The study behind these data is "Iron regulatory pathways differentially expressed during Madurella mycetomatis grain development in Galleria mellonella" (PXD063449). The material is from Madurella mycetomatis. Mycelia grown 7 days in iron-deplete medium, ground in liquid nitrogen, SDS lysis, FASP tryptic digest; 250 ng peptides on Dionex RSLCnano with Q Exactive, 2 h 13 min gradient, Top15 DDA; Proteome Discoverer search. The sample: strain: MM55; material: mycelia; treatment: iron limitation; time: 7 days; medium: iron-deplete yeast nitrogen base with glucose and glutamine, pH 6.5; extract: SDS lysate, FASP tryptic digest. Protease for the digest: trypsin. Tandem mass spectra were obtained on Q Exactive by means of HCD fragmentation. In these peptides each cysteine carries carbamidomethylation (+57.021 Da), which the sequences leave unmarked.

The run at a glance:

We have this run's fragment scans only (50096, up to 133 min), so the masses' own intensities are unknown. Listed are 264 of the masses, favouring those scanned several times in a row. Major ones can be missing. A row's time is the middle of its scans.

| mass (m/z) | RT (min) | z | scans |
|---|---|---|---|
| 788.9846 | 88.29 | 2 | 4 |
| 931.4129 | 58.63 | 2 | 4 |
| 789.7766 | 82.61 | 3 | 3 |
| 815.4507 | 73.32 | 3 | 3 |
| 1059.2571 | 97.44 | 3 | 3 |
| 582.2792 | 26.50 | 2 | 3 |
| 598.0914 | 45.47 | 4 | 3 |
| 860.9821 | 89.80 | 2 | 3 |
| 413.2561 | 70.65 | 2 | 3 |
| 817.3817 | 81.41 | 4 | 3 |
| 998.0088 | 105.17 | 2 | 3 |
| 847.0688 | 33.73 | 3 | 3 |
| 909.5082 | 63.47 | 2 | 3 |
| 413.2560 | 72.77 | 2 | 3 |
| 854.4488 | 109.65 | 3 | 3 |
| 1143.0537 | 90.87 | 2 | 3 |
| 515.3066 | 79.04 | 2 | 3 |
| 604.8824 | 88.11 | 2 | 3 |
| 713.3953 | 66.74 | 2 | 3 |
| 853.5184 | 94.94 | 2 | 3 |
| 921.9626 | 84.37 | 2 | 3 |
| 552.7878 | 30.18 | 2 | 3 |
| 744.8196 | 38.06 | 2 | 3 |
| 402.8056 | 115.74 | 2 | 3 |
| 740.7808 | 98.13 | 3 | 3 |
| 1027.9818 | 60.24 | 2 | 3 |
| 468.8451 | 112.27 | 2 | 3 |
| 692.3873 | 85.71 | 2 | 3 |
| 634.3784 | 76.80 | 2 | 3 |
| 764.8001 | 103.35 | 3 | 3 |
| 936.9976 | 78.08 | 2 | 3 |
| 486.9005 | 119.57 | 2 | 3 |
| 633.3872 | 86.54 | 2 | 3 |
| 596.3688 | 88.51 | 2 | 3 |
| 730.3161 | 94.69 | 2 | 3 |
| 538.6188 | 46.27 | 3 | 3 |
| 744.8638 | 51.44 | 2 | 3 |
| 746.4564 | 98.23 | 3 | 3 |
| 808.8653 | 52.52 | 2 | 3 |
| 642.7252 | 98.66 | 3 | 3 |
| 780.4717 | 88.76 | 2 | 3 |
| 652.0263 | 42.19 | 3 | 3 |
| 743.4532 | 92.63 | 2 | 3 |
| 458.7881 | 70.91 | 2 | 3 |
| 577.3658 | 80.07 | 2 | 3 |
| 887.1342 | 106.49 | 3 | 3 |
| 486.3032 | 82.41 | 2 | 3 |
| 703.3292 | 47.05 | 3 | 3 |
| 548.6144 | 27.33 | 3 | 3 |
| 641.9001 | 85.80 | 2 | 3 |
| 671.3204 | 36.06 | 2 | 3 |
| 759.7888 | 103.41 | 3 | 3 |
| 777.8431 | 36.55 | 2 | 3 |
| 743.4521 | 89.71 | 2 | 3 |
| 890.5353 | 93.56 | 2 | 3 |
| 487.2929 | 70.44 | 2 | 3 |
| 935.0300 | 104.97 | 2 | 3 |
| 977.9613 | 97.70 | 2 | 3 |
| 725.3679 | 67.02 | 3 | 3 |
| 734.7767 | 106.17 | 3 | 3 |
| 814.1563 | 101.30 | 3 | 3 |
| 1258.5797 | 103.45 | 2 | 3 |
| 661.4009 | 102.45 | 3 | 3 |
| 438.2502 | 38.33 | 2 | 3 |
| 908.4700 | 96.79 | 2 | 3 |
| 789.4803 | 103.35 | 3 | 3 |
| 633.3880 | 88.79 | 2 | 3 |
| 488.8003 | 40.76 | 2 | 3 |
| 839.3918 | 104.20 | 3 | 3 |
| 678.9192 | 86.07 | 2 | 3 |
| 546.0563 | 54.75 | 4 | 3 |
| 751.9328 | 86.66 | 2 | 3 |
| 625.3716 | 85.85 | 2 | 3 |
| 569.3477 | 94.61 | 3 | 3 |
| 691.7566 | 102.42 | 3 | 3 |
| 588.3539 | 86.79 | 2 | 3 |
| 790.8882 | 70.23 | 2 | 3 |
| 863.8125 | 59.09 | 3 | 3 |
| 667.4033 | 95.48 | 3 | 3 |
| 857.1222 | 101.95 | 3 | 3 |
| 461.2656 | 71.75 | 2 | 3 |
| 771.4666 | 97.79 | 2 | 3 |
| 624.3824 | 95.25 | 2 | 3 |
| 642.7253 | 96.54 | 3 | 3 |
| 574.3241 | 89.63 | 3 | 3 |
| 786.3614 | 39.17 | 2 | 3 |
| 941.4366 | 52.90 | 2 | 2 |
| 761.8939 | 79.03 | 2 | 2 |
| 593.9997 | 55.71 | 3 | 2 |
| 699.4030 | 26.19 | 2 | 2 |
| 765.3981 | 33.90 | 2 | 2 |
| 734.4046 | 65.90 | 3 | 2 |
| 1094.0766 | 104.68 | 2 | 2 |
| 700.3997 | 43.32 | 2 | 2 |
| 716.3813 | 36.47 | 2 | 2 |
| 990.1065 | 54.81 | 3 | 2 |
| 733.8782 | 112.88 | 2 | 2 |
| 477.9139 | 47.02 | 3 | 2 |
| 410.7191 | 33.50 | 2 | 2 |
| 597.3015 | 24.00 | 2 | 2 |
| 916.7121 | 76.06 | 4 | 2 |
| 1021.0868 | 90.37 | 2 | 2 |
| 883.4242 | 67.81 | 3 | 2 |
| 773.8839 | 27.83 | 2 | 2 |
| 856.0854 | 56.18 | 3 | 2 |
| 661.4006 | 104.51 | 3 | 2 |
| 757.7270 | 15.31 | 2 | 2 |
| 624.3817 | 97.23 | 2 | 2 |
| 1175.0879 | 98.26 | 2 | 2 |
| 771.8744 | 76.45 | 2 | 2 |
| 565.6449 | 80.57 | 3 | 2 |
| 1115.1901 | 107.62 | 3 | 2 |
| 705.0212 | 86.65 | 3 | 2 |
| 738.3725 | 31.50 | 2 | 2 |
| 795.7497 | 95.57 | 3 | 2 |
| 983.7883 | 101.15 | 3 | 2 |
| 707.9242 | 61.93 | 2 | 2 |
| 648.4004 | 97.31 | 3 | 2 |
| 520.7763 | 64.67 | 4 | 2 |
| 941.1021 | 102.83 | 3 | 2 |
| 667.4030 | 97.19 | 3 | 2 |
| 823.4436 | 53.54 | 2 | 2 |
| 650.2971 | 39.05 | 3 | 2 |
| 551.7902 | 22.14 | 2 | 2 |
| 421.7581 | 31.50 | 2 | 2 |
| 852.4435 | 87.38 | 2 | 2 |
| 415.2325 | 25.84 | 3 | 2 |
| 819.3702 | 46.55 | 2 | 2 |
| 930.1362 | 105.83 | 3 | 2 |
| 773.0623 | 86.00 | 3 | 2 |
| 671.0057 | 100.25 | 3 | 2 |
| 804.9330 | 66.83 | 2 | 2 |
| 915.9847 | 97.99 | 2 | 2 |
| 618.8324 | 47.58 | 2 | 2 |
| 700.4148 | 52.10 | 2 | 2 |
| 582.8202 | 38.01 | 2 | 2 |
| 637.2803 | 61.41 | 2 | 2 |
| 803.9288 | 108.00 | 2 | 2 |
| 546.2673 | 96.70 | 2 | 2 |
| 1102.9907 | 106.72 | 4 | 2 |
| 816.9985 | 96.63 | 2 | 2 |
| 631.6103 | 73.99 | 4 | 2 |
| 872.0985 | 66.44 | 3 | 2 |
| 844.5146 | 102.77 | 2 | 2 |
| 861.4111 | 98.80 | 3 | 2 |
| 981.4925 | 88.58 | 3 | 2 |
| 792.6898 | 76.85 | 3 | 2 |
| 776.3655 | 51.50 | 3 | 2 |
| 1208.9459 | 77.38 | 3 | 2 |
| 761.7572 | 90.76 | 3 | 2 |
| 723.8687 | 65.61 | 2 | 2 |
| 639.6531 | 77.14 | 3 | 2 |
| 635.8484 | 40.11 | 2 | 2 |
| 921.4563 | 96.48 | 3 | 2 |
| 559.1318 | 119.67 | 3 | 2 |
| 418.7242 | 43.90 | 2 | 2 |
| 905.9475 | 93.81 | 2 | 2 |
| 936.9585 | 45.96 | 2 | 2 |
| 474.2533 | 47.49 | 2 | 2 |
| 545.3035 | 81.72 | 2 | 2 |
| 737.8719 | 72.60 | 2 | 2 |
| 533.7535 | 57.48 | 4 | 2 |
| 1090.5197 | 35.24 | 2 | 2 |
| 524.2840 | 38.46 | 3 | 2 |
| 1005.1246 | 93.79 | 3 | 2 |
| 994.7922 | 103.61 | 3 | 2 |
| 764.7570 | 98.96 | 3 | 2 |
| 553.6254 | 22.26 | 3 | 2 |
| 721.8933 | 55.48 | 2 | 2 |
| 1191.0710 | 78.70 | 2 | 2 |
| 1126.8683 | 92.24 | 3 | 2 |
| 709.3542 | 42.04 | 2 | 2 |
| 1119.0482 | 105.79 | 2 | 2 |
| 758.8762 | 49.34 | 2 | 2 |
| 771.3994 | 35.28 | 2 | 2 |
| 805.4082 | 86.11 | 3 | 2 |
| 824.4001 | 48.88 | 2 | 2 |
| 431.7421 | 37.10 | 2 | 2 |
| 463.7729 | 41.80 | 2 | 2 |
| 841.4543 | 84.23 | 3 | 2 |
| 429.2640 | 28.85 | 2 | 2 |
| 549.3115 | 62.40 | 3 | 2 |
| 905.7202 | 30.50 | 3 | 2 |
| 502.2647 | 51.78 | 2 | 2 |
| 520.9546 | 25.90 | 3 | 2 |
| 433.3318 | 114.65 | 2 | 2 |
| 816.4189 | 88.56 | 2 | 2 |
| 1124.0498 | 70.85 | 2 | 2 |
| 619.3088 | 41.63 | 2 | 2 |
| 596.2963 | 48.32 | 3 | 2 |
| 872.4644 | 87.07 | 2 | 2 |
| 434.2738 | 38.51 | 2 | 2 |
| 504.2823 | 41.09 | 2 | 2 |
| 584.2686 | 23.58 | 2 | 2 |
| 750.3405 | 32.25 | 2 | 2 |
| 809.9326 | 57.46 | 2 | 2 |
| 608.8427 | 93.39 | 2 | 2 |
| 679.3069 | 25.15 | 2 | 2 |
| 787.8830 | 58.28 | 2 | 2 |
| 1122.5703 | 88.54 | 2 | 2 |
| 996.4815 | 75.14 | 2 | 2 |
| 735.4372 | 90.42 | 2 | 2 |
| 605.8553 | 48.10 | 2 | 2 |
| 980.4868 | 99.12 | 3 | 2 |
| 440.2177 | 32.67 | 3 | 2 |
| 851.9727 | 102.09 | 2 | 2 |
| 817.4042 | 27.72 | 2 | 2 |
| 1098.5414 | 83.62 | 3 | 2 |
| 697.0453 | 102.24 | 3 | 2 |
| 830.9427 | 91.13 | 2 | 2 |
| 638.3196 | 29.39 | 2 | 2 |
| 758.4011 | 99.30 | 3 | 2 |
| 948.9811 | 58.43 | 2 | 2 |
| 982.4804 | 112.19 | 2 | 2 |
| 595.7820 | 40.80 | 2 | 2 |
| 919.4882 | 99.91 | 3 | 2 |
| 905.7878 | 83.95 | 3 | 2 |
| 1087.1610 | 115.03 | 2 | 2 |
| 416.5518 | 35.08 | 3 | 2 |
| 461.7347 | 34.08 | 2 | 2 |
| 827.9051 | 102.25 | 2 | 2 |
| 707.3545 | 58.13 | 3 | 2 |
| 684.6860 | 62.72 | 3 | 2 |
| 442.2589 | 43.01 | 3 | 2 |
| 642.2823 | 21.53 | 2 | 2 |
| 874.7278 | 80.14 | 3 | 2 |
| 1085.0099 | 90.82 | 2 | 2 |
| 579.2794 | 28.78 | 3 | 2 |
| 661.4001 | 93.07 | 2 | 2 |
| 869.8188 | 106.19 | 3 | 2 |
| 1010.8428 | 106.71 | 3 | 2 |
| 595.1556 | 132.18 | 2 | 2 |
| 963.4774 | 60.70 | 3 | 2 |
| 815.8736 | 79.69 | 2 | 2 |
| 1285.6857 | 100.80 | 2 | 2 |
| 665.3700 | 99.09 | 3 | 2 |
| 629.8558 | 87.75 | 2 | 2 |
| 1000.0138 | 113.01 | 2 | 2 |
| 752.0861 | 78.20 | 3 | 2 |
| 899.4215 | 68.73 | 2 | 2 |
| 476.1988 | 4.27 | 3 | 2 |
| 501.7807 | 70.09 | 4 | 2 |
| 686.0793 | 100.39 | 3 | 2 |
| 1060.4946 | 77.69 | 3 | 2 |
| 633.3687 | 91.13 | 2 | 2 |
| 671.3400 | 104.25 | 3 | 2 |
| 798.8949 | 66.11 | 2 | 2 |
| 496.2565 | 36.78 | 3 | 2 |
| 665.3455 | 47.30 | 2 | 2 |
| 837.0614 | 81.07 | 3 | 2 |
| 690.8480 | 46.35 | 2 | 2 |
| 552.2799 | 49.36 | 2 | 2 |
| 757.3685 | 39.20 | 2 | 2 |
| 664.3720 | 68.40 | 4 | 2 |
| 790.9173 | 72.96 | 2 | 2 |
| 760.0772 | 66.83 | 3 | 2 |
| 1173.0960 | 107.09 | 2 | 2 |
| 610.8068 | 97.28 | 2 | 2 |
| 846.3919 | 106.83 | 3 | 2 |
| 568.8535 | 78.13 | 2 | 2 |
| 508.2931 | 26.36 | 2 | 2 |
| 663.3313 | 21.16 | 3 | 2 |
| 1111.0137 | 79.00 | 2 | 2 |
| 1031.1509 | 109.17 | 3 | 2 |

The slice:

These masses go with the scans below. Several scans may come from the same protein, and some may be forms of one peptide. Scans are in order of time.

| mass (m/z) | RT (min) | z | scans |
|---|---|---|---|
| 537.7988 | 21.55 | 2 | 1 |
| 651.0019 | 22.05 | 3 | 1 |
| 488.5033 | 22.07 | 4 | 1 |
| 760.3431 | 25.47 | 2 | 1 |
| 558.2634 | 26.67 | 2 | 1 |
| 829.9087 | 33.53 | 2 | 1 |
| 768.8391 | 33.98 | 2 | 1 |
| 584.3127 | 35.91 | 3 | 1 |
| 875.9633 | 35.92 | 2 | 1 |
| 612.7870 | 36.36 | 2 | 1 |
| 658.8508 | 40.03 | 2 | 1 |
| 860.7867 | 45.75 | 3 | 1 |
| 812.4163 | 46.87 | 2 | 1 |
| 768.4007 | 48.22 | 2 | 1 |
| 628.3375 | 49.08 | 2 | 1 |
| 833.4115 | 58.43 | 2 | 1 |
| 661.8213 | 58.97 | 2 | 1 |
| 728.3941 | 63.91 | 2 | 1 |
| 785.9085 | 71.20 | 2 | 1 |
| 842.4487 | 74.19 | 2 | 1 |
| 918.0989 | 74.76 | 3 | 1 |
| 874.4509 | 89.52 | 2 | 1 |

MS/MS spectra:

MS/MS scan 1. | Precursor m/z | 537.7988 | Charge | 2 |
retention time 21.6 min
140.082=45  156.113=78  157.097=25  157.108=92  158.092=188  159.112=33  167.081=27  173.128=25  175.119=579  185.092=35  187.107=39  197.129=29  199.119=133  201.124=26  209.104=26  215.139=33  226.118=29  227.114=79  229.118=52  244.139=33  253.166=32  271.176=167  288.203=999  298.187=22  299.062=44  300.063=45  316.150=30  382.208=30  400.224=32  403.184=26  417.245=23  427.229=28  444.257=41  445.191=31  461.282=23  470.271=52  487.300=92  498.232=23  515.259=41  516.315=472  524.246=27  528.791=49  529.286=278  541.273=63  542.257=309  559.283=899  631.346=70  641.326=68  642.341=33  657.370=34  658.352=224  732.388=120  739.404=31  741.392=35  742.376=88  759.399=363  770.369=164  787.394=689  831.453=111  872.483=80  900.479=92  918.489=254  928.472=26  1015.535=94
Peptide candidates:
1) RSVTDVEIR (99%)
Protein: Cell division control protein 48 (MMYC01_207717, A0A175VYV0)
Fragment matches: 157.108 [y_1-H2O+]; 158.092 [y_1-NH3+]; 159.112 [internal SV-CO]; 173.128 [internal VT-CO]; 175.119 [y_1+]; 187.107 [internal SV]; 201.124 [internal VT]; 227.114 [b_2-NH3+]; 229.118 [internal VE]; 244.139 [b_2+]; 271.176 [y_2-NH3+]; 288.203 [y_2+]; 316.150 [internal VTD]; 400.224 [y_3-NH3+]; 403.184 [internal SVTD]; 417.245 [y_3+]; 427.229 [b_4-NH3+]; 444.257 [b_4+]; 445.191 [internal TDVE]; 516.315 [y_4+]; 528.791 [p-H2O++]; 529.286 [p-NH3++]; 541.273 [b_5-H2O+]; 542.257 [b_5-NH3+]; 559.283 [b_5+]; 631.346 [y_5+]; 641.326 [b_6-NH3+]; 658.352 [b_6+]; 732.388 [y_6+]; 759.399 [a_7+]; 770.369 [b_7-NH3+]; 787.394 [b_7+]; 831.453 [y_7+]; 872.483 [a_8+]; 900.479 [b_8+]; 918.489 [y_8+]

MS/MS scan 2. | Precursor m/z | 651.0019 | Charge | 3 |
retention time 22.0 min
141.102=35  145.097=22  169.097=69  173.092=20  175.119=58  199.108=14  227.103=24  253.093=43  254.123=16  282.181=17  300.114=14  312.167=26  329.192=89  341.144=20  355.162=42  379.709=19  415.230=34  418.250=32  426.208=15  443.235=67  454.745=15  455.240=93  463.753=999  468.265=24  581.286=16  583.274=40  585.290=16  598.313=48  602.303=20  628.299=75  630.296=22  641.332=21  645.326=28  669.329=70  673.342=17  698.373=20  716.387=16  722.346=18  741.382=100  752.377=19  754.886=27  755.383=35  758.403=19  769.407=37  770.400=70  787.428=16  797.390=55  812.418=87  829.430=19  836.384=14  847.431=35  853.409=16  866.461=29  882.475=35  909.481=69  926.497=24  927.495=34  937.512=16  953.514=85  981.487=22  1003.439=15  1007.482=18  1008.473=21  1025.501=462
Peptide candidates:
1) ATNRPEQLDPALCRPGR (99%)
Protein: Cell division control protein 48 (MMYC01_207717, A0A175VYV0)
Fragment matches: 141.102 [internal PA-CO]; 145.097 [a_2+]; 169.097 [internal PA]; 173.092 [b_2+]; 175.119 [y_1+]; 199.108 [internal PE-CO]; 227.103 [internal PE]; 282.181 [internal PAL]; 312.167 [y_3-NH3+]; 329.192 [y_3+]; 355.162 [internal PEQ]; 379.709 [y_6++]; 415.230 [y_7++]; 426.208 [b_4-NH3+]; 443.235 [b_4+]; 455.240 [y_8-NH3++]; 463.753 [y_8++]; 468.265 [y_4-NH3+]; 583.274 [internal PEQLD]; 598.313 [internal PALCR]; 628.299 [y_5-NH3+]; 641.332 [a_6+]; 645.326 [y_5+]; 669.329 [b_6+]; 741.382 [y_6-NH3+]; 754.886 [y_13++]; 755.383 [y_13++ iso1]; 758.403 [y_6+]; 797.390 [b_7+]; 812.418 [y_7-NH3+]; 909.481 [y_8-NH3+]; 926.497 [y_8+]; 1007.482 [b_9-H2O+]; 1008.473 [b_9-NH3+]; 1025.501 [b_9+]

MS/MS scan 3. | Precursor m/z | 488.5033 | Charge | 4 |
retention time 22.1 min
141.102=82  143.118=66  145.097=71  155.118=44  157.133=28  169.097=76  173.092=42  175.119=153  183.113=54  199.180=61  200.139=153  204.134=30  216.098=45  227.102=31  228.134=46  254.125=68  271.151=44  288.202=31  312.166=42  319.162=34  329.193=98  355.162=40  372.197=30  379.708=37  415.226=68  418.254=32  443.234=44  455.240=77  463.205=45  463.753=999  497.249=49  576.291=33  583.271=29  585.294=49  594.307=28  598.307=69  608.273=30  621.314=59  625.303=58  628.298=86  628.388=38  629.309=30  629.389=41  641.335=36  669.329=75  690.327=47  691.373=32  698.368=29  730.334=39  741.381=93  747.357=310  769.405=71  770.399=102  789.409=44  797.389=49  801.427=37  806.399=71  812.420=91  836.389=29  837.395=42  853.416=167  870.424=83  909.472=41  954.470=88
Same neutral mass as scan 2, at another charge and at about the same time. The peaks in common include that scan's b_4+, b_6+, b_7+, y_1+, y_3+, y_6++, y_7++ and y_8++.
Peptide candidates:
1) ATNRPEQLDPALCRPGR (99%)
Protein: Cell division control protein 48 (MMYC01_207717, A0A175VYV0)
Fragment matches: 141.102 [internal PA-CO]; 145.097 [a_2+]; 169.097 [internal PA]; 173.092 [b_2+]; 175.119 [y_1+]; 216.098 [internal TN]; 227.102 [internal PE]; 271.151 [internal NR]; 312.166 [y_3-NH3+]; 329.193 [y_3+]; 355.162 [internal PEQ]; 372.197 [internal TNR]; 379.708 [y_6++]; 415.226 [y_7++]; 443.234 [b_4+]; 455.240 [y_8-NH3++]; 463.753 [y_8++]; 497.249 [internal NRPE]; 583.271 [internal PEQLD]; 628.298 [y_5-NH3+]; 641.335 [a_6+]; 669.329 [b_6+]; 741.381 [y_6-NH3+]; 797.389 [b_7+]; 812.420 [y_7-NH3+]; 909.472 [y_8-NH3+]

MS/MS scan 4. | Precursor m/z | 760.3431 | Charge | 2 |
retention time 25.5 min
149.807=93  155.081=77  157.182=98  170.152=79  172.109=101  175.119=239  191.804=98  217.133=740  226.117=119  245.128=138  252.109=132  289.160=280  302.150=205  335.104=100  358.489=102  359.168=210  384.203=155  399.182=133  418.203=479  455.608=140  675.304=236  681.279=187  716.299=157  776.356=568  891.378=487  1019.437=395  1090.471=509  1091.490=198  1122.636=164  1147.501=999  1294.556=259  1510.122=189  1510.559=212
Peptide candidates:
1) AGPFGAQDTAADEGGR (99%)
Protein: Zinc/cadmium resistance protein (MMYC01_204257, A0A175W4L6)
Fragment matches: 155.081 [internal GP]; 175.119 [y_1+]; 217.133 [internal PF-CO]; 226.117 [b_3+]; 245.128 [internal PF]; 289.160 [y_3+]; 302.150 [internal GPF]; 359.168 [internal GPFG]; 418.203 [y_4+]; 675.304 [y_7+]; 716.299 [y_15-NH3++]; 776.356 [y_8+]; 891.378 [y_9+]; 1019.437 [y_10+]; 1090.471 [y_11+]; 1147.501 [y_12+]; 1294.556 [y_13+]

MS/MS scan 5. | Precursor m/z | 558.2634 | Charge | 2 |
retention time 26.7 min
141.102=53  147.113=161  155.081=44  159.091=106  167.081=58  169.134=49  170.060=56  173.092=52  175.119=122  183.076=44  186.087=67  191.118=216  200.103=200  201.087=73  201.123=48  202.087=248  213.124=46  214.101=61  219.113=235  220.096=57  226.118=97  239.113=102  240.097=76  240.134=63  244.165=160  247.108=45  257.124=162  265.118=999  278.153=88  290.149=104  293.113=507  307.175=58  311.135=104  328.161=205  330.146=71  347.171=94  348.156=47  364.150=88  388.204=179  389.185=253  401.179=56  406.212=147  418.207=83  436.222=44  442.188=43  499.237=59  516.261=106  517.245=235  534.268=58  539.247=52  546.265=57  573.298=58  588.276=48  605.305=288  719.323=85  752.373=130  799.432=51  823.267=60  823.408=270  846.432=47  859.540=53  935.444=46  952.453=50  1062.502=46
Peptide candidates:
1) YEAFAQQMK (99%)
Protein: Cell division control protein 48 (MMYC01_207717, A0A175VYV0)
Fragment matches: 147.113 [y_1+]; 173.092 [internal EA-CO]; 183.076 [internal EA-H2O]; 191.118 [internal AF-CO]; 200.103 [internal AQ]; 201.087 [internal EA]; 219.113 [internal AF]; 257.124 [internal QQ]; 265.118 [a_2+]; 278.153 [y_2+]; 290.149 [internal AFA]; 293.113 [b_2+]; 328.161 [internal AQQ]; 330.146 [internal EAF-H2O]; 347.171 [internal FAQ]; 348.156 [internal EAF]; 364.150 [b_3+]; 388.204 [y_3-H2O+]; 389.185 [y_3-NH3+]; 406.212 [y_3+]; 418.207 [internal AFAQ]; 516.261 [y_4-H2O+]; 517.245 [y_4-NH3+]; 534.268 [y_4+]; 588.276 [y_5-NH3+]; 605.305 [y_5+]; 752.373 [y_6+]; 823.408 [y_7+]; 952.453 [y_8+]

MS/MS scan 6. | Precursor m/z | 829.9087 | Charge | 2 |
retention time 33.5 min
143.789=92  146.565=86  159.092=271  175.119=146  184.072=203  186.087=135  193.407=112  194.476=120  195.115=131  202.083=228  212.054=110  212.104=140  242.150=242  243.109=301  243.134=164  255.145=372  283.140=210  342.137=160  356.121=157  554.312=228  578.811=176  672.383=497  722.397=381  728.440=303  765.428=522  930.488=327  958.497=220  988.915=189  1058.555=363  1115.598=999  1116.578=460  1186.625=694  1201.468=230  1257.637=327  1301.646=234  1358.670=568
Peptide candidates:
1) GGSVGDAGGASDRVVNQL (90%)
Protein: Cell division control protein 48 (MMYC01_207717, A0A175VYV0)
Fragment matches: 184.072 [b_3-H2O+]; 186.087 [internal AGG]; 202.083 [b_3+]; 242.150 [y_2-H2O+]; 243.109 [internal NQ]; 243.134 [y_2-NH3+]; 283.140 [b_4-H2O+]; 728.440 [y_6+]; 930.488 [y_8+]; 1058.555 [y_10+]; 1115.598 [y_11+]; 1186.625 [y_12+]; 1301.646 [y_13+]; 1358.670 [y_14+]

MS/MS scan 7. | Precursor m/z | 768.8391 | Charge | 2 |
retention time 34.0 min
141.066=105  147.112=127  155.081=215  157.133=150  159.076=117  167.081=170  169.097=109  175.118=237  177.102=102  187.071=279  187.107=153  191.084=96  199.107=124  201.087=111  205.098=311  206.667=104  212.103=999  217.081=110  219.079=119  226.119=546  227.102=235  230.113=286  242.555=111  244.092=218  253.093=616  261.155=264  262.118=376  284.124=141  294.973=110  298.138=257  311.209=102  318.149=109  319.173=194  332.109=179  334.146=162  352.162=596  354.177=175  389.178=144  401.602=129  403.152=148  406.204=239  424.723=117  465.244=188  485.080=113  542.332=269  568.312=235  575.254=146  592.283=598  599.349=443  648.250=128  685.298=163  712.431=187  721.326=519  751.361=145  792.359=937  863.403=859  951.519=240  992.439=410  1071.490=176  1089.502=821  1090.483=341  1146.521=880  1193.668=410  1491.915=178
Peptide candidates:
1) FGGEGPEAAEWSGSR (99%)
Protein: Zinc/cadmium resistance protein (MMYC01_204257, A0A175W4L6)
Fragment matches: 175.118 [y_1+]; 177.102 [a_2+]; 205.098 [b_2+]; 244.092 [internal GGE]; 262.118 [b_3+]; 284.124 [internal EGP]; 298.138 [internal PEA]; 319.173 [y_3+]; 389.178 [y_4-NH3+]; 406.204 [y_4+]; 575.254 [y_5-NH3+]; 592.283 [y_5+]; 721.326 [y_6+]; 792.359 [y_7+]; 863.403 [y_8+]; 992.439 [y_9+]; 1071.490 [y_10-H2O+]; 1089.502 [y_10+]; 1146.521 [y_11+]

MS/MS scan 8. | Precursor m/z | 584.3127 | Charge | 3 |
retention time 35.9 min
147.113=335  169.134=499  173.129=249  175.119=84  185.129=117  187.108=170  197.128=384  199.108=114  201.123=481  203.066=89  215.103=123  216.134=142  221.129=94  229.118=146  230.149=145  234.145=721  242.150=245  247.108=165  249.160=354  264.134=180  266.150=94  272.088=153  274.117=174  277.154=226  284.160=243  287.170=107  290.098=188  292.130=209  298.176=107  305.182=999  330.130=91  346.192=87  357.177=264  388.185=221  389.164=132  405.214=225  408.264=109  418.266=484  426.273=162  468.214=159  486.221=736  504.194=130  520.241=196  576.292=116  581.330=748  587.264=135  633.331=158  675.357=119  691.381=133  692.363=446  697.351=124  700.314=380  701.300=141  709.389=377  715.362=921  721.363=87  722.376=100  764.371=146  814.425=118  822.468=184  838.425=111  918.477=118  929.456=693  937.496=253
Peptide candidates:
1) KTPVSSDVDLQYIASK (99%)
Protein: Cell division control protein 48 (MMYC01_207717, A0A175VYV0)
Fragment matches: 147.113 [y_1+]; 169.134 [internal PV-CO]; 185.129 [internal IA]; 187.108 [internal VS]; 197.128 [internal PV]; 199.108 [internal TP]; 201.123 [y_4-NH3++]; 203.066 [internal SD]; 215.103 [internal DV]; 216.134 [y_2-H2O+]; 229.118 [internal DL]; 230.149 [b_2+]; 234.145 [y_2+]; 242.150 [internal LQ]; 249.160 [internal YI-CO]; 264.134 [internal QY-CO]; 266.150 [internal PVS-H2O]; 272.088 [internal SSD-H2O]; 277.154 [internal YI]; 284.160 [internal PVS]; 287.170 [y_3-H2O+]; 290.098 [internal SSD]; 292.130 [internal QY]; 298.176 [internal TPV]; 305.182 [y_3+]; 330.130 [internal DVD]; 346.192 [y_6-H2O++]; 357.177 [internal DLQ]; 389.164 [internal VSSD]; 405.214 [internal LQY]; 408.264 [b_4-H2O+]; 418.266 [y_4+]; 426.273 [b_4+]; 486.221 [internal PVSSD]; 520.241 [internal DLQY]; 581.330 [y_5+]; 691.381 [y_6-H2O+]; 692.363 [y_6-NH3+]; 697.351 [b_7-H2O+]; 709.389 [y_6+]; 715.362 [b_7+]; 814.425 [b_8+]; 822.468 [y_7+]; 929.456 [b_9+]; 937.496 [y_8+]

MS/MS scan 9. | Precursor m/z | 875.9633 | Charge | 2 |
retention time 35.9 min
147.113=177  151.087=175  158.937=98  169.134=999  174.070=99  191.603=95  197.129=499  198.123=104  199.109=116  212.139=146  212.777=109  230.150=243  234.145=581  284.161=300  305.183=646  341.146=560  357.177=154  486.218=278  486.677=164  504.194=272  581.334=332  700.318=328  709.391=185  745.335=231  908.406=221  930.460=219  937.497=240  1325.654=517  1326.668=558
The same neutral mass as scan 8, in a different charge state and at about the same time. The peaks in common include that scan's b_2+, y_1+, y_2+, y_3+, y_5+, y_6+ and y_8+.
Peptide candidates:
1) KTPVSSDVDLQYIASK (99%)
Protein: Cell division control protein 48 (MMYC01_207717, A0A175VYV0)
Fragment matches: 147.113 [y_1+]; 212.139 [b_2-H2O+]; 230.150 [b_2+]; 234.145 [y_2+]; 284.161 [internal PVS]; 305.183 [y_3+]; 357.177 [internal DLQ]; 486.218 [internal PVSSD]; 581.334 [y_5+]; 709.391 [y_6+]; 937.497 [y_8+]; 1325.654 [y_12+]; 1326.668 [y_12+ iso1]

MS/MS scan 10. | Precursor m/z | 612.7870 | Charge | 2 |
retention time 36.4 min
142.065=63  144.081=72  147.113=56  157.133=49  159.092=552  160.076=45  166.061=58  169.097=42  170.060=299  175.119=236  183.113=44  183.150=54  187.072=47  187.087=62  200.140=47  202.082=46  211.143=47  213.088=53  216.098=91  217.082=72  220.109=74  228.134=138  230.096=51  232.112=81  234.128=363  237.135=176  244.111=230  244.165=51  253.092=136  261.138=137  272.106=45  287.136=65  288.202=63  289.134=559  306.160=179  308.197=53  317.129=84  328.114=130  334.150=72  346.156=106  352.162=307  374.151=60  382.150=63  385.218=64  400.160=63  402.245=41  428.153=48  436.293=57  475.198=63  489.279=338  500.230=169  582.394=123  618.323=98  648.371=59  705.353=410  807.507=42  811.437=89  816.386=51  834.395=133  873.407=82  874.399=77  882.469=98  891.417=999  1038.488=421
Peptide candidates:
1) WFGESESNIR (99%)
Protein: Cell division control protein 48 (MMYC01_207717, A0A175VYV0)
Fragment matches: 159.092 [imm. W]; 175.119 [y_1+]; 187.072 [internal GE]; 200.140 [internal NI-CO]; 202.082 [internal SN]; 217.082 [internal ES]; 228.134 [internal NI]; 288.202 [y_2+]; 306.160 [a_2+]; 334.150 [b_2+]; 385.218 [y_3-NH3+]; 402.245 [y_3+]; 489.279 [y_4+]; 618.323 [y_5+]; 705.353 [y_6+]; 816.386 [y_7-H2O+]; 834.395 [y_7+]; 873.407 [y_8-H2O+]; 874.399 [y_8-NH3+]; 891.417 [y_8+]; 1038.488 [y_9+]

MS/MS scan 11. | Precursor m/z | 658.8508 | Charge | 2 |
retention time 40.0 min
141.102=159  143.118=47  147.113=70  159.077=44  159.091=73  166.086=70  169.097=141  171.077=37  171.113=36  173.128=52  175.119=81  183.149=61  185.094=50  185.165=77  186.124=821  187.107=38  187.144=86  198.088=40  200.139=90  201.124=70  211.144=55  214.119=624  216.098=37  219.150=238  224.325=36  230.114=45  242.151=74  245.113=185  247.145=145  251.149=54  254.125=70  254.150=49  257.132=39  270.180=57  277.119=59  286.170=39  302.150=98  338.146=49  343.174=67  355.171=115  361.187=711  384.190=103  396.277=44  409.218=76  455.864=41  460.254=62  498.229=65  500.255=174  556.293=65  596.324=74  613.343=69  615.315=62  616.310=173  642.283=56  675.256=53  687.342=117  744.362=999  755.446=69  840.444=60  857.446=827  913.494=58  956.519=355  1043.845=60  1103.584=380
Peptide candidates:
1) NVFVIGATNRPE (99%)
Protein: Cell division control protein 48 (MMYC01_207717, A0A175VYV0)
Fragment matches: 143.118 [internal IG-CO]; 171.113 [internal IG]; 186.124 [a_2+]; 198.088 [internal TN-H2O]; 214.119 [b_2+]; 216.098 [internal TN]; 219.150 [internal VF-CO]; 230.114 [internal GAT]; 242.151 [internal IGA]; 245.113 [y_2+]; 247.145 [internal VF]; 270.180 [internal VIG]; 343.174 [b_3-H2O+]; 361.187 [b_3+]; 384.190 [y_3-NH3+]; 460.254 [b_4+]; 498.229 [y_4-NH3+]; 616.310 [y_5+]; 687.342 [y_6+]; 744.362 [y_7+]; 857.446 [y_8+]; 956.519 [y_9+]; 1103.584 [y_10+]

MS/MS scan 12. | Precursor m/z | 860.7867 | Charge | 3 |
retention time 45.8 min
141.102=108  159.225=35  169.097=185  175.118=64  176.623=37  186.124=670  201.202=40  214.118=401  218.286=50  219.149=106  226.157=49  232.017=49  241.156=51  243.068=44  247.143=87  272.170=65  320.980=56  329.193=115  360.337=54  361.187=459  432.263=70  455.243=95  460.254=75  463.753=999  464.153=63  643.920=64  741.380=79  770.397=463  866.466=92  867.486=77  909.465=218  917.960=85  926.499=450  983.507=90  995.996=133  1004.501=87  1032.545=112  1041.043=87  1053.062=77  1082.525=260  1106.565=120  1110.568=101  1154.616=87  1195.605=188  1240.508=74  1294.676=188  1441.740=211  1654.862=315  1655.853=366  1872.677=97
Against scan 3, this peptide measures about 629.35 Da heavier. Shared peaks include that scan's y_1+, y_3+ and y_8++.
Peptide candidates:
1) NVFVIGATNRPEQLDPALCRPGR (90%)
Protein: Cell division control protein 48 (MMYC01_207717, A0A175VYV0)
Fragment matches: 141.102 [internal PA-CO]; 169.097 [internal PA]; 175.118 [y_1+]; 186.124 [a_2+]; 214.118 [b_2+]; 219.149 [internal VF-CO]; 247.143 [internal VF]; 329.193 [y_3+]; 361.187 [b_3+]; 432.263 [a_4+]; 455.243 [y_8-NH3++]; 460.254 [b_4+]; 463.753 [y_8++]; 741.380 [y_6-NH3+]; 909.465 [y_8-NH3+]; 926.499 [y_8+]; 995.996 [y_18-NH3++]; 1004.501 [y_18++]; 1154.616 [y_10+]; 1654.862 [b_15+]; 1655.853 [b_15+ iso1]

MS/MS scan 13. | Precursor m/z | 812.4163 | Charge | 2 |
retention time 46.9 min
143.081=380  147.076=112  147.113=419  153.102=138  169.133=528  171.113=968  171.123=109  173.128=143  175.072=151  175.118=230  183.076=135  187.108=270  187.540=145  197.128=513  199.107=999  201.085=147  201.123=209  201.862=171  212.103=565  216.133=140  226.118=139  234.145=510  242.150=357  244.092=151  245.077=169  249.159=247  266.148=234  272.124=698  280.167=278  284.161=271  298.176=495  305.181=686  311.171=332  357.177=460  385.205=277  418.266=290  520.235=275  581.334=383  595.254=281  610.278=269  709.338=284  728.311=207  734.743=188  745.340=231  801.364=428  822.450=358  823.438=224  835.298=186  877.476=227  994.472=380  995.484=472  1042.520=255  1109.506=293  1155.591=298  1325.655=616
Peptide candidates:
1) TPVSSDVDLQYIASK via the M+1 peak (99%)
Protein: Cell division control protein 48 (MMYC01_207717, A0A175VYV0)
Fragment matches: 147.113 [y_1+]; 171.113 [a_2+]; 199.107 [b_2+]; 216.133 [y_2-H2O+]; 234.145 [y_2+]; 266.148 [internal PVS-H2O]; 280.167 [b_3-H2O+]; 284.161 [internal PVS]; 298.176 [b_3+]; 305.181 [y_3+]; 357.177 [internal DLQ]; 385.205 [b_4+]; 418.266 [y_4+]; 581.334 [y_5+]; 801.364 [b_8+]; 1325.655 [y_12+]

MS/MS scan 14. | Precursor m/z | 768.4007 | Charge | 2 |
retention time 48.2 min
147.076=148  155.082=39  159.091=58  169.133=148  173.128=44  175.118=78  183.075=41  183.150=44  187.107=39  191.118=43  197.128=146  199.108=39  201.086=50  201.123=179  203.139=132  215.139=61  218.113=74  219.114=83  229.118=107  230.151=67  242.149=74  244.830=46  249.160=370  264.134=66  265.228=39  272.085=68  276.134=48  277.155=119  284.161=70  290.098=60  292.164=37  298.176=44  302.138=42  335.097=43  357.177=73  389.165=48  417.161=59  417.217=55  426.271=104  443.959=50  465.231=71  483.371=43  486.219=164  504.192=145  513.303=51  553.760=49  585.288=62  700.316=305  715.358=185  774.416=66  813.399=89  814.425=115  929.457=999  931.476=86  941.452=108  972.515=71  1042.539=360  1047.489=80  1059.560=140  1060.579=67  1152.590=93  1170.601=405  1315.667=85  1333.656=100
Relative to scan 8, the neutral mass is about 215.13 Da lighter. The peaks in common include scan 8's b_2+, b_4+, b_7+, b_8+ and b_9+. Shifted by that mass: scan 8's y_4+ to 203.139 (y_2+ here).
Peptide candidates:
1) KTPVSSDVDLQYIA (99%)
Protein: Cell division control protein 48 (MMYC01_207717, A0A175VYV0)
Fragment matches: 203.139 [y_2+]; 230.151 [b_2+]; 272.085 [internal SSD-H2O]; 284.161 [internal PVS]; 290.098 [internal SSD]; 298.176 [internal TPV]; 357.177 [internal DLQ]; 389.165 [internal VSSD]; 417.161 [internal SDVD]; 426.271 [b_4+]; 465.231 [b_9++]; 486.219 [internal PVSSD]; 513.303 [b_5+]; 585.288 [internal PVSSDV]; 715.358 [b_7+]; 814.425 [b_8+]; 929.457 [b_9+]; 1042.539 [b_10+]; 1152.590 [b_11-H2O+]; 1170.601 [b_11+]; 1315.667 [b_12-H2O+]; 1333.656 [b_12+]

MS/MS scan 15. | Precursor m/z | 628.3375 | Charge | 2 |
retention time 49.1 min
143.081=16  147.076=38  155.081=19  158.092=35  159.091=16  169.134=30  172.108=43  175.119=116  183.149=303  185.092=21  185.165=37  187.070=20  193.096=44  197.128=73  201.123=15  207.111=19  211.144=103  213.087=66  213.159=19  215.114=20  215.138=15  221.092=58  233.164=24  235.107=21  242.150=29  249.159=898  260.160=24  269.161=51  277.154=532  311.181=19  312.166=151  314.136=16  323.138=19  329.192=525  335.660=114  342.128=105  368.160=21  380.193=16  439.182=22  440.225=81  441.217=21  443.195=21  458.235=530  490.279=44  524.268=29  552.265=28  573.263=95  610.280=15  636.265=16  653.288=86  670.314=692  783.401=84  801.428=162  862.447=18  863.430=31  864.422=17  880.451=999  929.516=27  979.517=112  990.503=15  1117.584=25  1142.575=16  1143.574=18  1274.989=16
Peptide candidates:
1) IYVPLPDEPGR (99%)
Protein: Cell division control protein 48 (MMYC01_207717, A0A175VYV0)
Fragment matches: 155.081 [internal PG]; 158.092 [y_1-NH3+]; 169.134 [internal VP-CO]; 175.119 [y_1+]; 183.149 [internal PL-CO]; 185.092 [internal PD-CO]; 197.128 [internal VP]; 211.144 [internal PL]; 213.087 [internal PD]; 215.114 [y_2-NH3+]; 249.159 [a_2+]; 277.154 [b_2+]; 311.181 [y_3-H2O+]; 312.166 [y_3-NH3+]; 329.192 [y_3+]; 335.660 [y_6++]; 342.128 [internal PDE]; 439.182 [internal PDEP]; 440.225 [y_4-H2O+]; 458.235 [y_4+]; 552.265 [internal PLPDE]; 573.263 [y_5+]; 653.288 [y_6-NH3+]; 670.314 [y_6+]; 783.401 [y_7+]; 862.447 [y_8-H2O+]; 863.430 [y_8-NH3+]; 880.451 [y_8+]; 979.517 [y_9+]; 1142.575 [y_10+]; 1143.574 [y_10+ iso1]

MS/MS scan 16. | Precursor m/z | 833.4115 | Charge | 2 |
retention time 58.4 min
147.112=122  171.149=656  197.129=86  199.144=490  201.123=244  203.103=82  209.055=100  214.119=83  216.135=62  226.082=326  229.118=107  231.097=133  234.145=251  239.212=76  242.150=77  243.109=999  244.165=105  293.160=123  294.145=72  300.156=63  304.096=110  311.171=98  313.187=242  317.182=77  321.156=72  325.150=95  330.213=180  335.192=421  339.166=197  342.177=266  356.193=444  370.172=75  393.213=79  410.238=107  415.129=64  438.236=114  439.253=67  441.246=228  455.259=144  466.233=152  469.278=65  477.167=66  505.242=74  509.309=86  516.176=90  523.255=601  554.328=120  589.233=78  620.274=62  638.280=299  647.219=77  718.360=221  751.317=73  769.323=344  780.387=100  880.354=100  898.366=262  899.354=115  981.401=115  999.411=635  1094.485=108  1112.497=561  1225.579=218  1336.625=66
Peptide candidates:
1) VVNQLLTEMDGMTSK (99%)
Protein: Cell division control protein 48 (MMYC01_207717, A0A175VYV0)
Fragment matches: 147.112 [y_1+]; 171.149 [a_2+]; 199.144 [b_2+]; 203.103 [internal TE-CO]; 214.119 [internal VN]; 216.135 [y_2-H2O+]; 231.097 [internal TE]; 234.145 [y_2+]; 242.150 [internal QL]; 243.109 [internal NQ]; 304.096 [internal MDG]; 313.187 [b_3+]; 317.182 [y_3-H2O+]; 335.192 [y_3+]; 342.177 [internal VNQ]; 356.193 [internal NQL]; 441.246 [b_4+]; 455.259 [internal VNQL]; 466.233 [y_4+]; 469.278 [internal NQLL]; 477.167 [internal TEMD]; 505.242 [y_5-H2O+]; 523.255 [y_5+]; 554.328 [b_5+]; 620.274 [y_6-H2O+]; 638.280 [y_6+]; 751.317 [y_7-H2O+]; 769.323 [y_7+]; 880.354 [y_8-H2O+]; 898.366 [y_8+]; 981.401 [y_9-H2O+]; 999.411 [y_9+]; 1094.485 [y_10-H2O+]; 1112.497 [y_10+]; 1225.579 [y_11+]

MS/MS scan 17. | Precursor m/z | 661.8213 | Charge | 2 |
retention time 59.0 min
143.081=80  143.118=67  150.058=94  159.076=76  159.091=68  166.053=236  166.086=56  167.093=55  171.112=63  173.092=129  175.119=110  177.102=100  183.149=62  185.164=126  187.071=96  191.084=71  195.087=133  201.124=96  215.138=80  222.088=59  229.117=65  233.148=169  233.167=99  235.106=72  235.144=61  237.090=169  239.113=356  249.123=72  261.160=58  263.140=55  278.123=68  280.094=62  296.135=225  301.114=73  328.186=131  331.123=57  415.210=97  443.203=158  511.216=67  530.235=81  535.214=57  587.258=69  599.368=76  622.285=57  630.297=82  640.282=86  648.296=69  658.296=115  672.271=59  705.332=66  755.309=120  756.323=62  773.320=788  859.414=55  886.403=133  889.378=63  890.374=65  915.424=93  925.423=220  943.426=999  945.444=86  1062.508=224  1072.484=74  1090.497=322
Peptide candidates:
1) THGFSGADLGFIT (99%)
Protein: Cell division control protein 48 (MMYC01_207717, A0A175VYV0)
Fragment matches: 143.118 [internal LG-CO]; 159.076 [internal AD-CO]; 167.093 [internal HG-CO]; 171.112 [internal LG]; 187.071 [internal AD]; 195.087 [internal HG]; 201.124 [internal DL-CO]; 215.138 [y_2-H2O+]; 229.117 [internal DL]; 233.148 [y_2+]; 235.106 [internal FS]; 239.113 [b_2+]; 261.160 [internal FI]; 278.123 [b_3-H2O+]; 296.135 [b_3+]; 331.123 [internal SGAD]; 415.210 [a_4+]; 443.203 [b_4+]; 530.235 [b_5+]; 587.258 [b_6+]; 630.297 [a_7+]; 640.282 [b_7-H2O+]; 658.296 [b_7+]; 755.309 [b_8-H2O+]; 773.320 [b_8+]; 886.403 [b_9+]; 925.423 [b_10-H2O+]; 943.426 [b_10+]; 1072.484 [b_11-H2O+]; 1090.497 [b_11+]

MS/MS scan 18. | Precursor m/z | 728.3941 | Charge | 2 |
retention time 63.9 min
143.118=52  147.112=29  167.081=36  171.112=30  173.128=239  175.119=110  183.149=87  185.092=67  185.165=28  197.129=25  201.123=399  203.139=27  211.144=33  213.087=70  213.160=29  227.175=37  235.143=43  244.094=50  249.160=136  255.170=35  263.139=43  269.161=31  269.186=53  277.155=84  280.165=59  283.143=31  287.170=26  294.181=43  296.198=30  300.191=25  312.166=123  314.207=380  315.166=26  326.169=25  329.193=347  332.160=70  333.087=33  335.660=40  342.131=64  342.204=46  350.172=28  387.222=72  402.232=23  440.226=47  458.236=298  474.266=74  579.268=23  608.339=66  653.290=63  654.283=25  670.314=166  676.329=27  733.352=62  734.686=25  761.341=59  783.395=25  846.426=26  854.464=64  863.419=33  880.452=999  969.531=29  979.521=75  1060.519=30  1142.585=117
Against scan 15, the neutral mass is about 200.11 Da heavier. The peaks in common include scan 15's y_3+, y_4+, y_6+, y_6++, y_7+, y_8+, y_9+ and y_10+.
Peptide candidates:
1) SLIYVPLPDEPGR (99%)
Protein: Cell division control protein 48 (MMYC01_207717, A0A175VYV0)
Fragment matches: 173.128 [a_2+]; 175.119 [y_1+]; 183.149 [internal PL-CO]; 185.092 [internal PD-CO]; 197.129 [internal VP]; 201.123 [b_2+]; 211.144 [internal PL]; 213.087 [internal PD]; 227.175 [internal LI]; 235.143 [internal YV-CO]; 249.160 [internal IY-CO]; 263.139 [internal YV]; 277.155 [internal IY]; 296.198 [b_3-H2O+]; 312.166 [y_3-NH3+]; 314.207 [b_3+]; 326.169 [internal LPD]; 329.193 [y_3+]; 335.660 [y_6++]; 342.131 [internal PDE]; 440.226 [y_4-H2O+]; 458.236 [y_4+]; 653.290 [y_6-NH3+]; 670.314 [y_6+]; 783.395 [y_7+]; 863.419 [y_8-NH3+]; 880.452 [y_8+]; 979.521 [y_9+]; 1142.585 [y_10+]

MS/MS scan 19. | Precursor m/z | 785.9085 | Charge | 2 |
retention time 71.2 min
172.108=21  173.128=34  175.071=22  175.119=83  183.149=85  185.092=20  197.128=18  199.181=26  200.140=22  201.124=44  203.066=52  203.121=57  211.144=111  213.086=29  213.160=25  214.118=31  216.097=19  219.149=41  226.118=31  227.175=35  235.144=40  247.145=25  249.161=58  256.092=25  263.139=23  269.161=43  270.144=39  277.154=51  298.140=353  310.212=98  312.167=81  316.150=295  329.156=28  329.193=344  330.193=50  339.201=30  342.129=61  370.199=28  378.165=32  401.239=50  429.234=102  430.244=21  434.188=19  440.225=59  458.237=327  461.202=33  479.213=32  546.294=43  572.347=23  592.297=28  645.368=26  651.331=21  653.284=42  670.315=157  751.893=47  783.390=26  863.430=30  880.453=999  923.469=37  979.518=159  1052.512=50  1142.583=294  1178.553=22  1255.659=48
Against scan 18, the neutral mass is about 115.03 Da heavier. Recurring here: scan 18's y_1+, y_3+, y_4+, y_6+, y_8+, y_9+ and y_10+. Shifted by that mass: scan 18's b_2+ to 316.150 (b_3+ here), b_3+ to 429.234 (b_4+ here).
Peptide candidates:
1) DSLIYVPLPDEPGR (99%)
Protein: Cell division control protein 48 (MMYC01_207717, A0A175VYV0)
Fragment matches: 173.128 [internal SL-CO]; 175.071 [a_2+]; 175.119 [y_1+]; 183.149 [internal PL-CO]; 185.092 [internal PD-CO]; 197.128 [internal VP]; 199.181 [internal LI-CO]; 201.124 [internal SL]; 203.066 [b_2+]; 211.144 [internal PL]; 213.086 [internal PD]; 227.175 [internal LI]; 235.144 [internal YV-CO]; 249.161 [internal IY-CO]; 263.139 [internal YV]; 277.154 [internal IY]; 298.140 [b_3-H2O+]; 310.212 [internal VPL]; 312.167 [y_3-NH3+]; 316.150 [b_3+]; 329.193 [y_3+]; 342.129 [internal PDE]; 401.239 [a_4+]; 429.234 [b_4+]; 440.225 [y_4-H2O+]; 458.237 [y_4+]; 592.297 [b_5+]; 653.284 [y_6-NH3+]; 670.315 [y_6+]; 863.430 [y_8-NH3+]; 880.453 [y_8+]; 979.518 [y_9+]; 1142.583 [y_10+]; 1255.659 [y_11+]

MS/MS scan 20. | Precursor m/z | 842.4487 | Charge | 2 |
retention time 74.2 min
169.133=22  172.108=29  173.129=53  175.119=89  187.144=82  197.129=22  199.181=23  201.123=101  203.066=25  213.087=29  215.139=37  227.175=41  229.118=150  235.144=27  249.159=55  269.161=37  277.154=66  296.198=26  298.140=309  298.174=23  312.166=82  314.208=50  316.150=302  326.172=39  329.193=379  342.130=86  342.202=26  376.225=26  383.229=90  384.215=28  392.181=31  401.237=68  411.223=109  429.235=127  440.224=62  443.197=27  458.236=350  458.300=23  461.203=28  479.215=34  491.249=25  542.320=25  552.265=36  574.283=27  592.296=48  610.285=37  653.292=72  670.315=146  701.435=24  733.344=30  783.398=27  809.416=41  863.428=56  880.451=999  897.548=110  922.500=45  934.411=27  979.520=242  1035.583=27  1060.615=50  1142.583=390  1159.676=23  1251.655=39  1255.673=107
Relative to scan 19, the neutral mass is about 113.08 Da heavier. The peaks in common include that scan's y_1+, y_3+, y_4+, y_6+, y_8+, y_9+, y_10+ and y_11+. Moved by the same mass: scan 19's b_2+ to 316.150 (b_3+ here), b_3+ to 429.235 (b_4+ here), b_4+ to 542.320 (b_5+ here).
Peptide candidates:
1) LDSLIYVPLPDEPGR (99%)
Protein: Cell division control protein 48 (MMYC01_207717, A0A175VYV0)
Fragment matches: 169.133 [internal VP-CO]; 175.119 [y_1+]; 197.129 [internal VP]; 199.181 [internal LI-CO]; 201.123 [a_2+]; 203.066 [internal DS]; 213.087 [internal PD]; 227.175 [internal LI]; 229.118 [b_2+]; 249.159 [internal IY-CO]; 277.154 [internal IY]; 296.198 [internal SLI-H2O]; 298.140 [b_3-H2O+]; 312.166 [y_3-NH3+]; 314.208 [internal SLI]; 316.150 [b_3+]; 326.172 [internal LPD]; 329.193 [y_3+]; 342.130 [internal PDE]; 376.225 [internal IYV]; 401.237 [a_4+]; 411.223 [b_4-H2O+]; 429.235 [b_4+]; 440.224 [y_4-H2O+]; 458.236 [y_4+]; 542.320 [b_5+]; 552.265 [internal PLPDE]; 653.292 [y_6-NH3+]; 670.315 [y_6+]; 783.398 [y_7+]; 863.428 [y_8-NH3+]; 880.451 [y_8+]; 979.520 [y_9+]; 1142.583 [y_10+]; 1255.673 [y_11+]
Another precursor seems to contribute: TLTAVHDAILTDLVYPVEIVGKR/3 at m/z 841.81, with 215.139 [b_2+]; 809.416 [b_8+]; 897.548 [y_8+]; 922.500 [b_9+]; 1035.583 [b_10+]; 1060.615 [y_9+]; 1159.676 [y_10+]; 1251.655 [b_12+]

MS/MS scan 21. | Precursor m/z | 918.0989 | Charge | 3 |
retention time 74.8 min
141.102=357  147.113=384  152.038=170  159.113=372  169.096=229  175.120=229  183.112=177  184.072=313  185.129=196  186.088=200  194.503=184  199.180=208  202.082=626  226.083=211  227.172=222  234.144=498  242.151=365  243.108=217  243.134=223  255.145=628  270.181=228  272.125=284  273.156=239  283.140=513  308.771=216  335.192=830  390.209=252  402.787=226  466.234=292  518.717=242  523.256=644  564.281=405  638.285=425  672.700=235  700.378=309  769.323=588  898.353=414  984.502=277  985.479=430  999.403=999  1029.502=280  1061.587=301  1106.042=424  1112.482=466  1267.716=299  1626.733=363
Relative to scan 16, the neutral mass is about 1086.47 Da heavier. Shared peaks include scan 16's y_3+, y_4+, y_5+, y_6+, y_7+, y_8+, y_9+ and y_10+.
Peptide candidates:
1) GGSVGDAGGASDRVVNQLLTEMDGMTSK (90%)
Protein: Cell division control protein 48 (MMYC01_207717, A0A175VYV0)
Fragment matches: 147.113 [y_1+]; 184.072 [b_3-H2O+]; 186.088 [internal AGG]; 202.082 [b_3+]; 234.144 [y_2+]; 242.151 [internal QL]; 243.108 [internal NQ]; 272.125 [internal VGD]; 283.140 [b_4-H2O+]; 335.192 [y_3+]; 466.234 [y_4+]; 523.256 [y_5+]; 638.285 [y_6+]; 769.323 [y_7+]; 898.353 [y_8+]; 999.403 [y_9+]; 1112.482 [y_10+]

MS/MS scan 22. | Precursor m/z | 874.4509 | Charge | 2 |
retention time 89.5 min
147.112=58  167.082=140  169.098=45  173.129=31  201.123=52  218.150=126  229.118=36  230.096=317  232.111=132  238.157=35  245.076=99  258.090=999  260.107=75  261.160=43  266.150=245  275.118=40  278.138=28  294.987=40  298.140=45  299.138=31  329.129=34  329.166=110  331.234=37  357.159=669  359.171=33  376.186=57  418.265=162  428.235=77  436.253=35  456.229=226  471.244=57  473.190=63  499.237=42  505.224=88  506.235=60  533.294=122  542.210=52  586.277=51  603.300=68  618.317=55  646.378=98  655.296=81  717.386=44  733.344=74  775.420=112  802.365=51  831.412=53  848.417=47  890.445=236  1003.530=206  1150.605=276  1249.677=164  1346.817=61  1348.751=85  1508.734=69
Peptide candidates:
1) AAPCVVFLDELDSIAK (99%)
Protein: Cell division control protein 48 (MMYC01_207717, A0A175VYV0)
Fragment matches: 147.112 [y_1+]; 201.123 [y_2-NH3+]; 218.150 [y_2+]; 329.129 [internal APC]; 331.234 [y_3+]; 357.159 [internal PCV]; 376.186 [internal FLD]; 418.265 [y_4+]; 456.229 [internal PCVV]; 471.244 [internal LDEL]; 473.190 [internal DELD]; 499.237 [b_5+]; 533.294 [y_5+]; 603.300 [internal PCVVF]; 646.378 [y_6+]; 775.420 [y_7+]; 890.445 [y_8+]; 1003.530 [y_9+]; 1150.605 [y_10+]; 1249.677 [y_11+]; 1348.751 [y_12+]

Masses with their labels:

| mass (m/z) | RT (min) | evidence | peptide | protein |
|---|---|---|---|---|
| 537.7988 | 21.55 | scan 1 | RSVTDVEIR | Cell division control protein 48 (A0A175VYV0) |
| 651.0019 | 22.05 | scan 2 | ATNRPEQLDPALCRPGR | Cell division control protein 48 (A0A175VYV0) |
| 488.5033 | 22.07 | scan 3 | ATNRPEQLDPALCRPGR | Cell division control protein 48 (A0A175VYV0) |
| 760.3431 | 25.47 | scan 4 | AGPFGAQDTAADEGGR | Zinc/cadmium resistance protein (A0A175W4L6) |
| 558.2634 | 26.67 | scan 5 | YEAFAQQMK | Cell division control protein 48 (A0A175VYV0) |
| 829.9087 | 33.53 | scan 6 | GGSVGDAGGASDRVVNQL | Cell division control protein 48 (A0A175VYV0) |
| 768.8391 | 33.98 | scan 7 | FGGEGPEAAEWSGSR | Zinc/cadmium resistance protein (A0A175W4L6) |
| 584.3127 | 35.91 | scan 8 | KTPVSSDVDLQYIASK | Cell division control protein 48 (A0A175VYV0) |
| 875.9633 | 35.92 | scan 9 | KTPVSSDVDLQYIASK | Cell division control protein 48 (A0A175VYV0) |
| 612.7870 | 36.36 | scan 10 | WFGESESNIR | Cell division control protein 48 (A0A175VYV0) |
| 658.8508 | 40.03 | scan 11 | NVFVIGATNRPE | Cell division control protein 48 (A0A175VYV0) |
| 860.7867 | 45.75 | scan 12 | NVFVIGATNRPEQLDPALCRPGR | Cell division control protein 48 (A0A175VYV0) |
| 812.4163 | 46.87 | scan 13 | TPVSSDVDLQYIASK via the M+1 peak | Cell division control protein 48 (A0A175VYV0) |
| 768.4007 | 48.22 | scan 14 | KTPVSSDVDLQYIA | Cell division control protein 48 (A0A175VYV0) |
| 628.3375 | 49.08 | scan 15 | IYVPLPDEPGR | Cell division control protein 48 (A0A175VYV0) |
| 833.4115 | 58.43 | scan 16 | VVNQLLTEMDGMTSK | Cell division control protein 48 (A0A175VYV0) |
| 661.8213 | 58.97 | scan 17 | THGFSGADLGFIT | Cell division control protein 48 (A0A175VYV0) |
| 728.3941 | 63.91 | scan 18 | SLIYVPLPDEPGR | Cell division control protein 48 (A0A175VYV0) |
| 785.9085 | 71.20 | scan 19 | DSLIYVPLPDEPGR | Cell division control protein 48 (A0A175VYV0) |
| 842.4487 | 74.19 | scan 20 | LDSLIYVPLPDEPGR | Cell division control protein 48 (A0A175VYV0) |
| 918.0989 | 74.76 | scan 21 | GGSVGDAGGASDRVVNQLLTEMDGMTSK | Cell division control protein 48 (A0A175VYV0) |
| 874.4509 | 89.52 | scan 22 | AAPCVVFLDELDSIAK | Cell division control protein 48 (A0A175VYV0) |

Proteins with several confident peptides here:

- Scans 1, 2, 3, 5, 6, 8, 9, 10, 11, 12, 13, 14, 15, 16, 17, 18, 19, 20, 21 and 22: 18 peptides of Cell division control protein 48 (MMYC01_207717, A0A175VYV0). These scans cover residues 572-581, 590-605, 608-635, 637-674, 684-712, 757-765 and 767-775 of its 814 residues.
- Scans 4 and 7: 2 peptides of Zinc/cadmium resistance protein (MMYC01_204257, A0A175W4L6). These scans cover residues 171-186 and 213-227 of its 571 residues.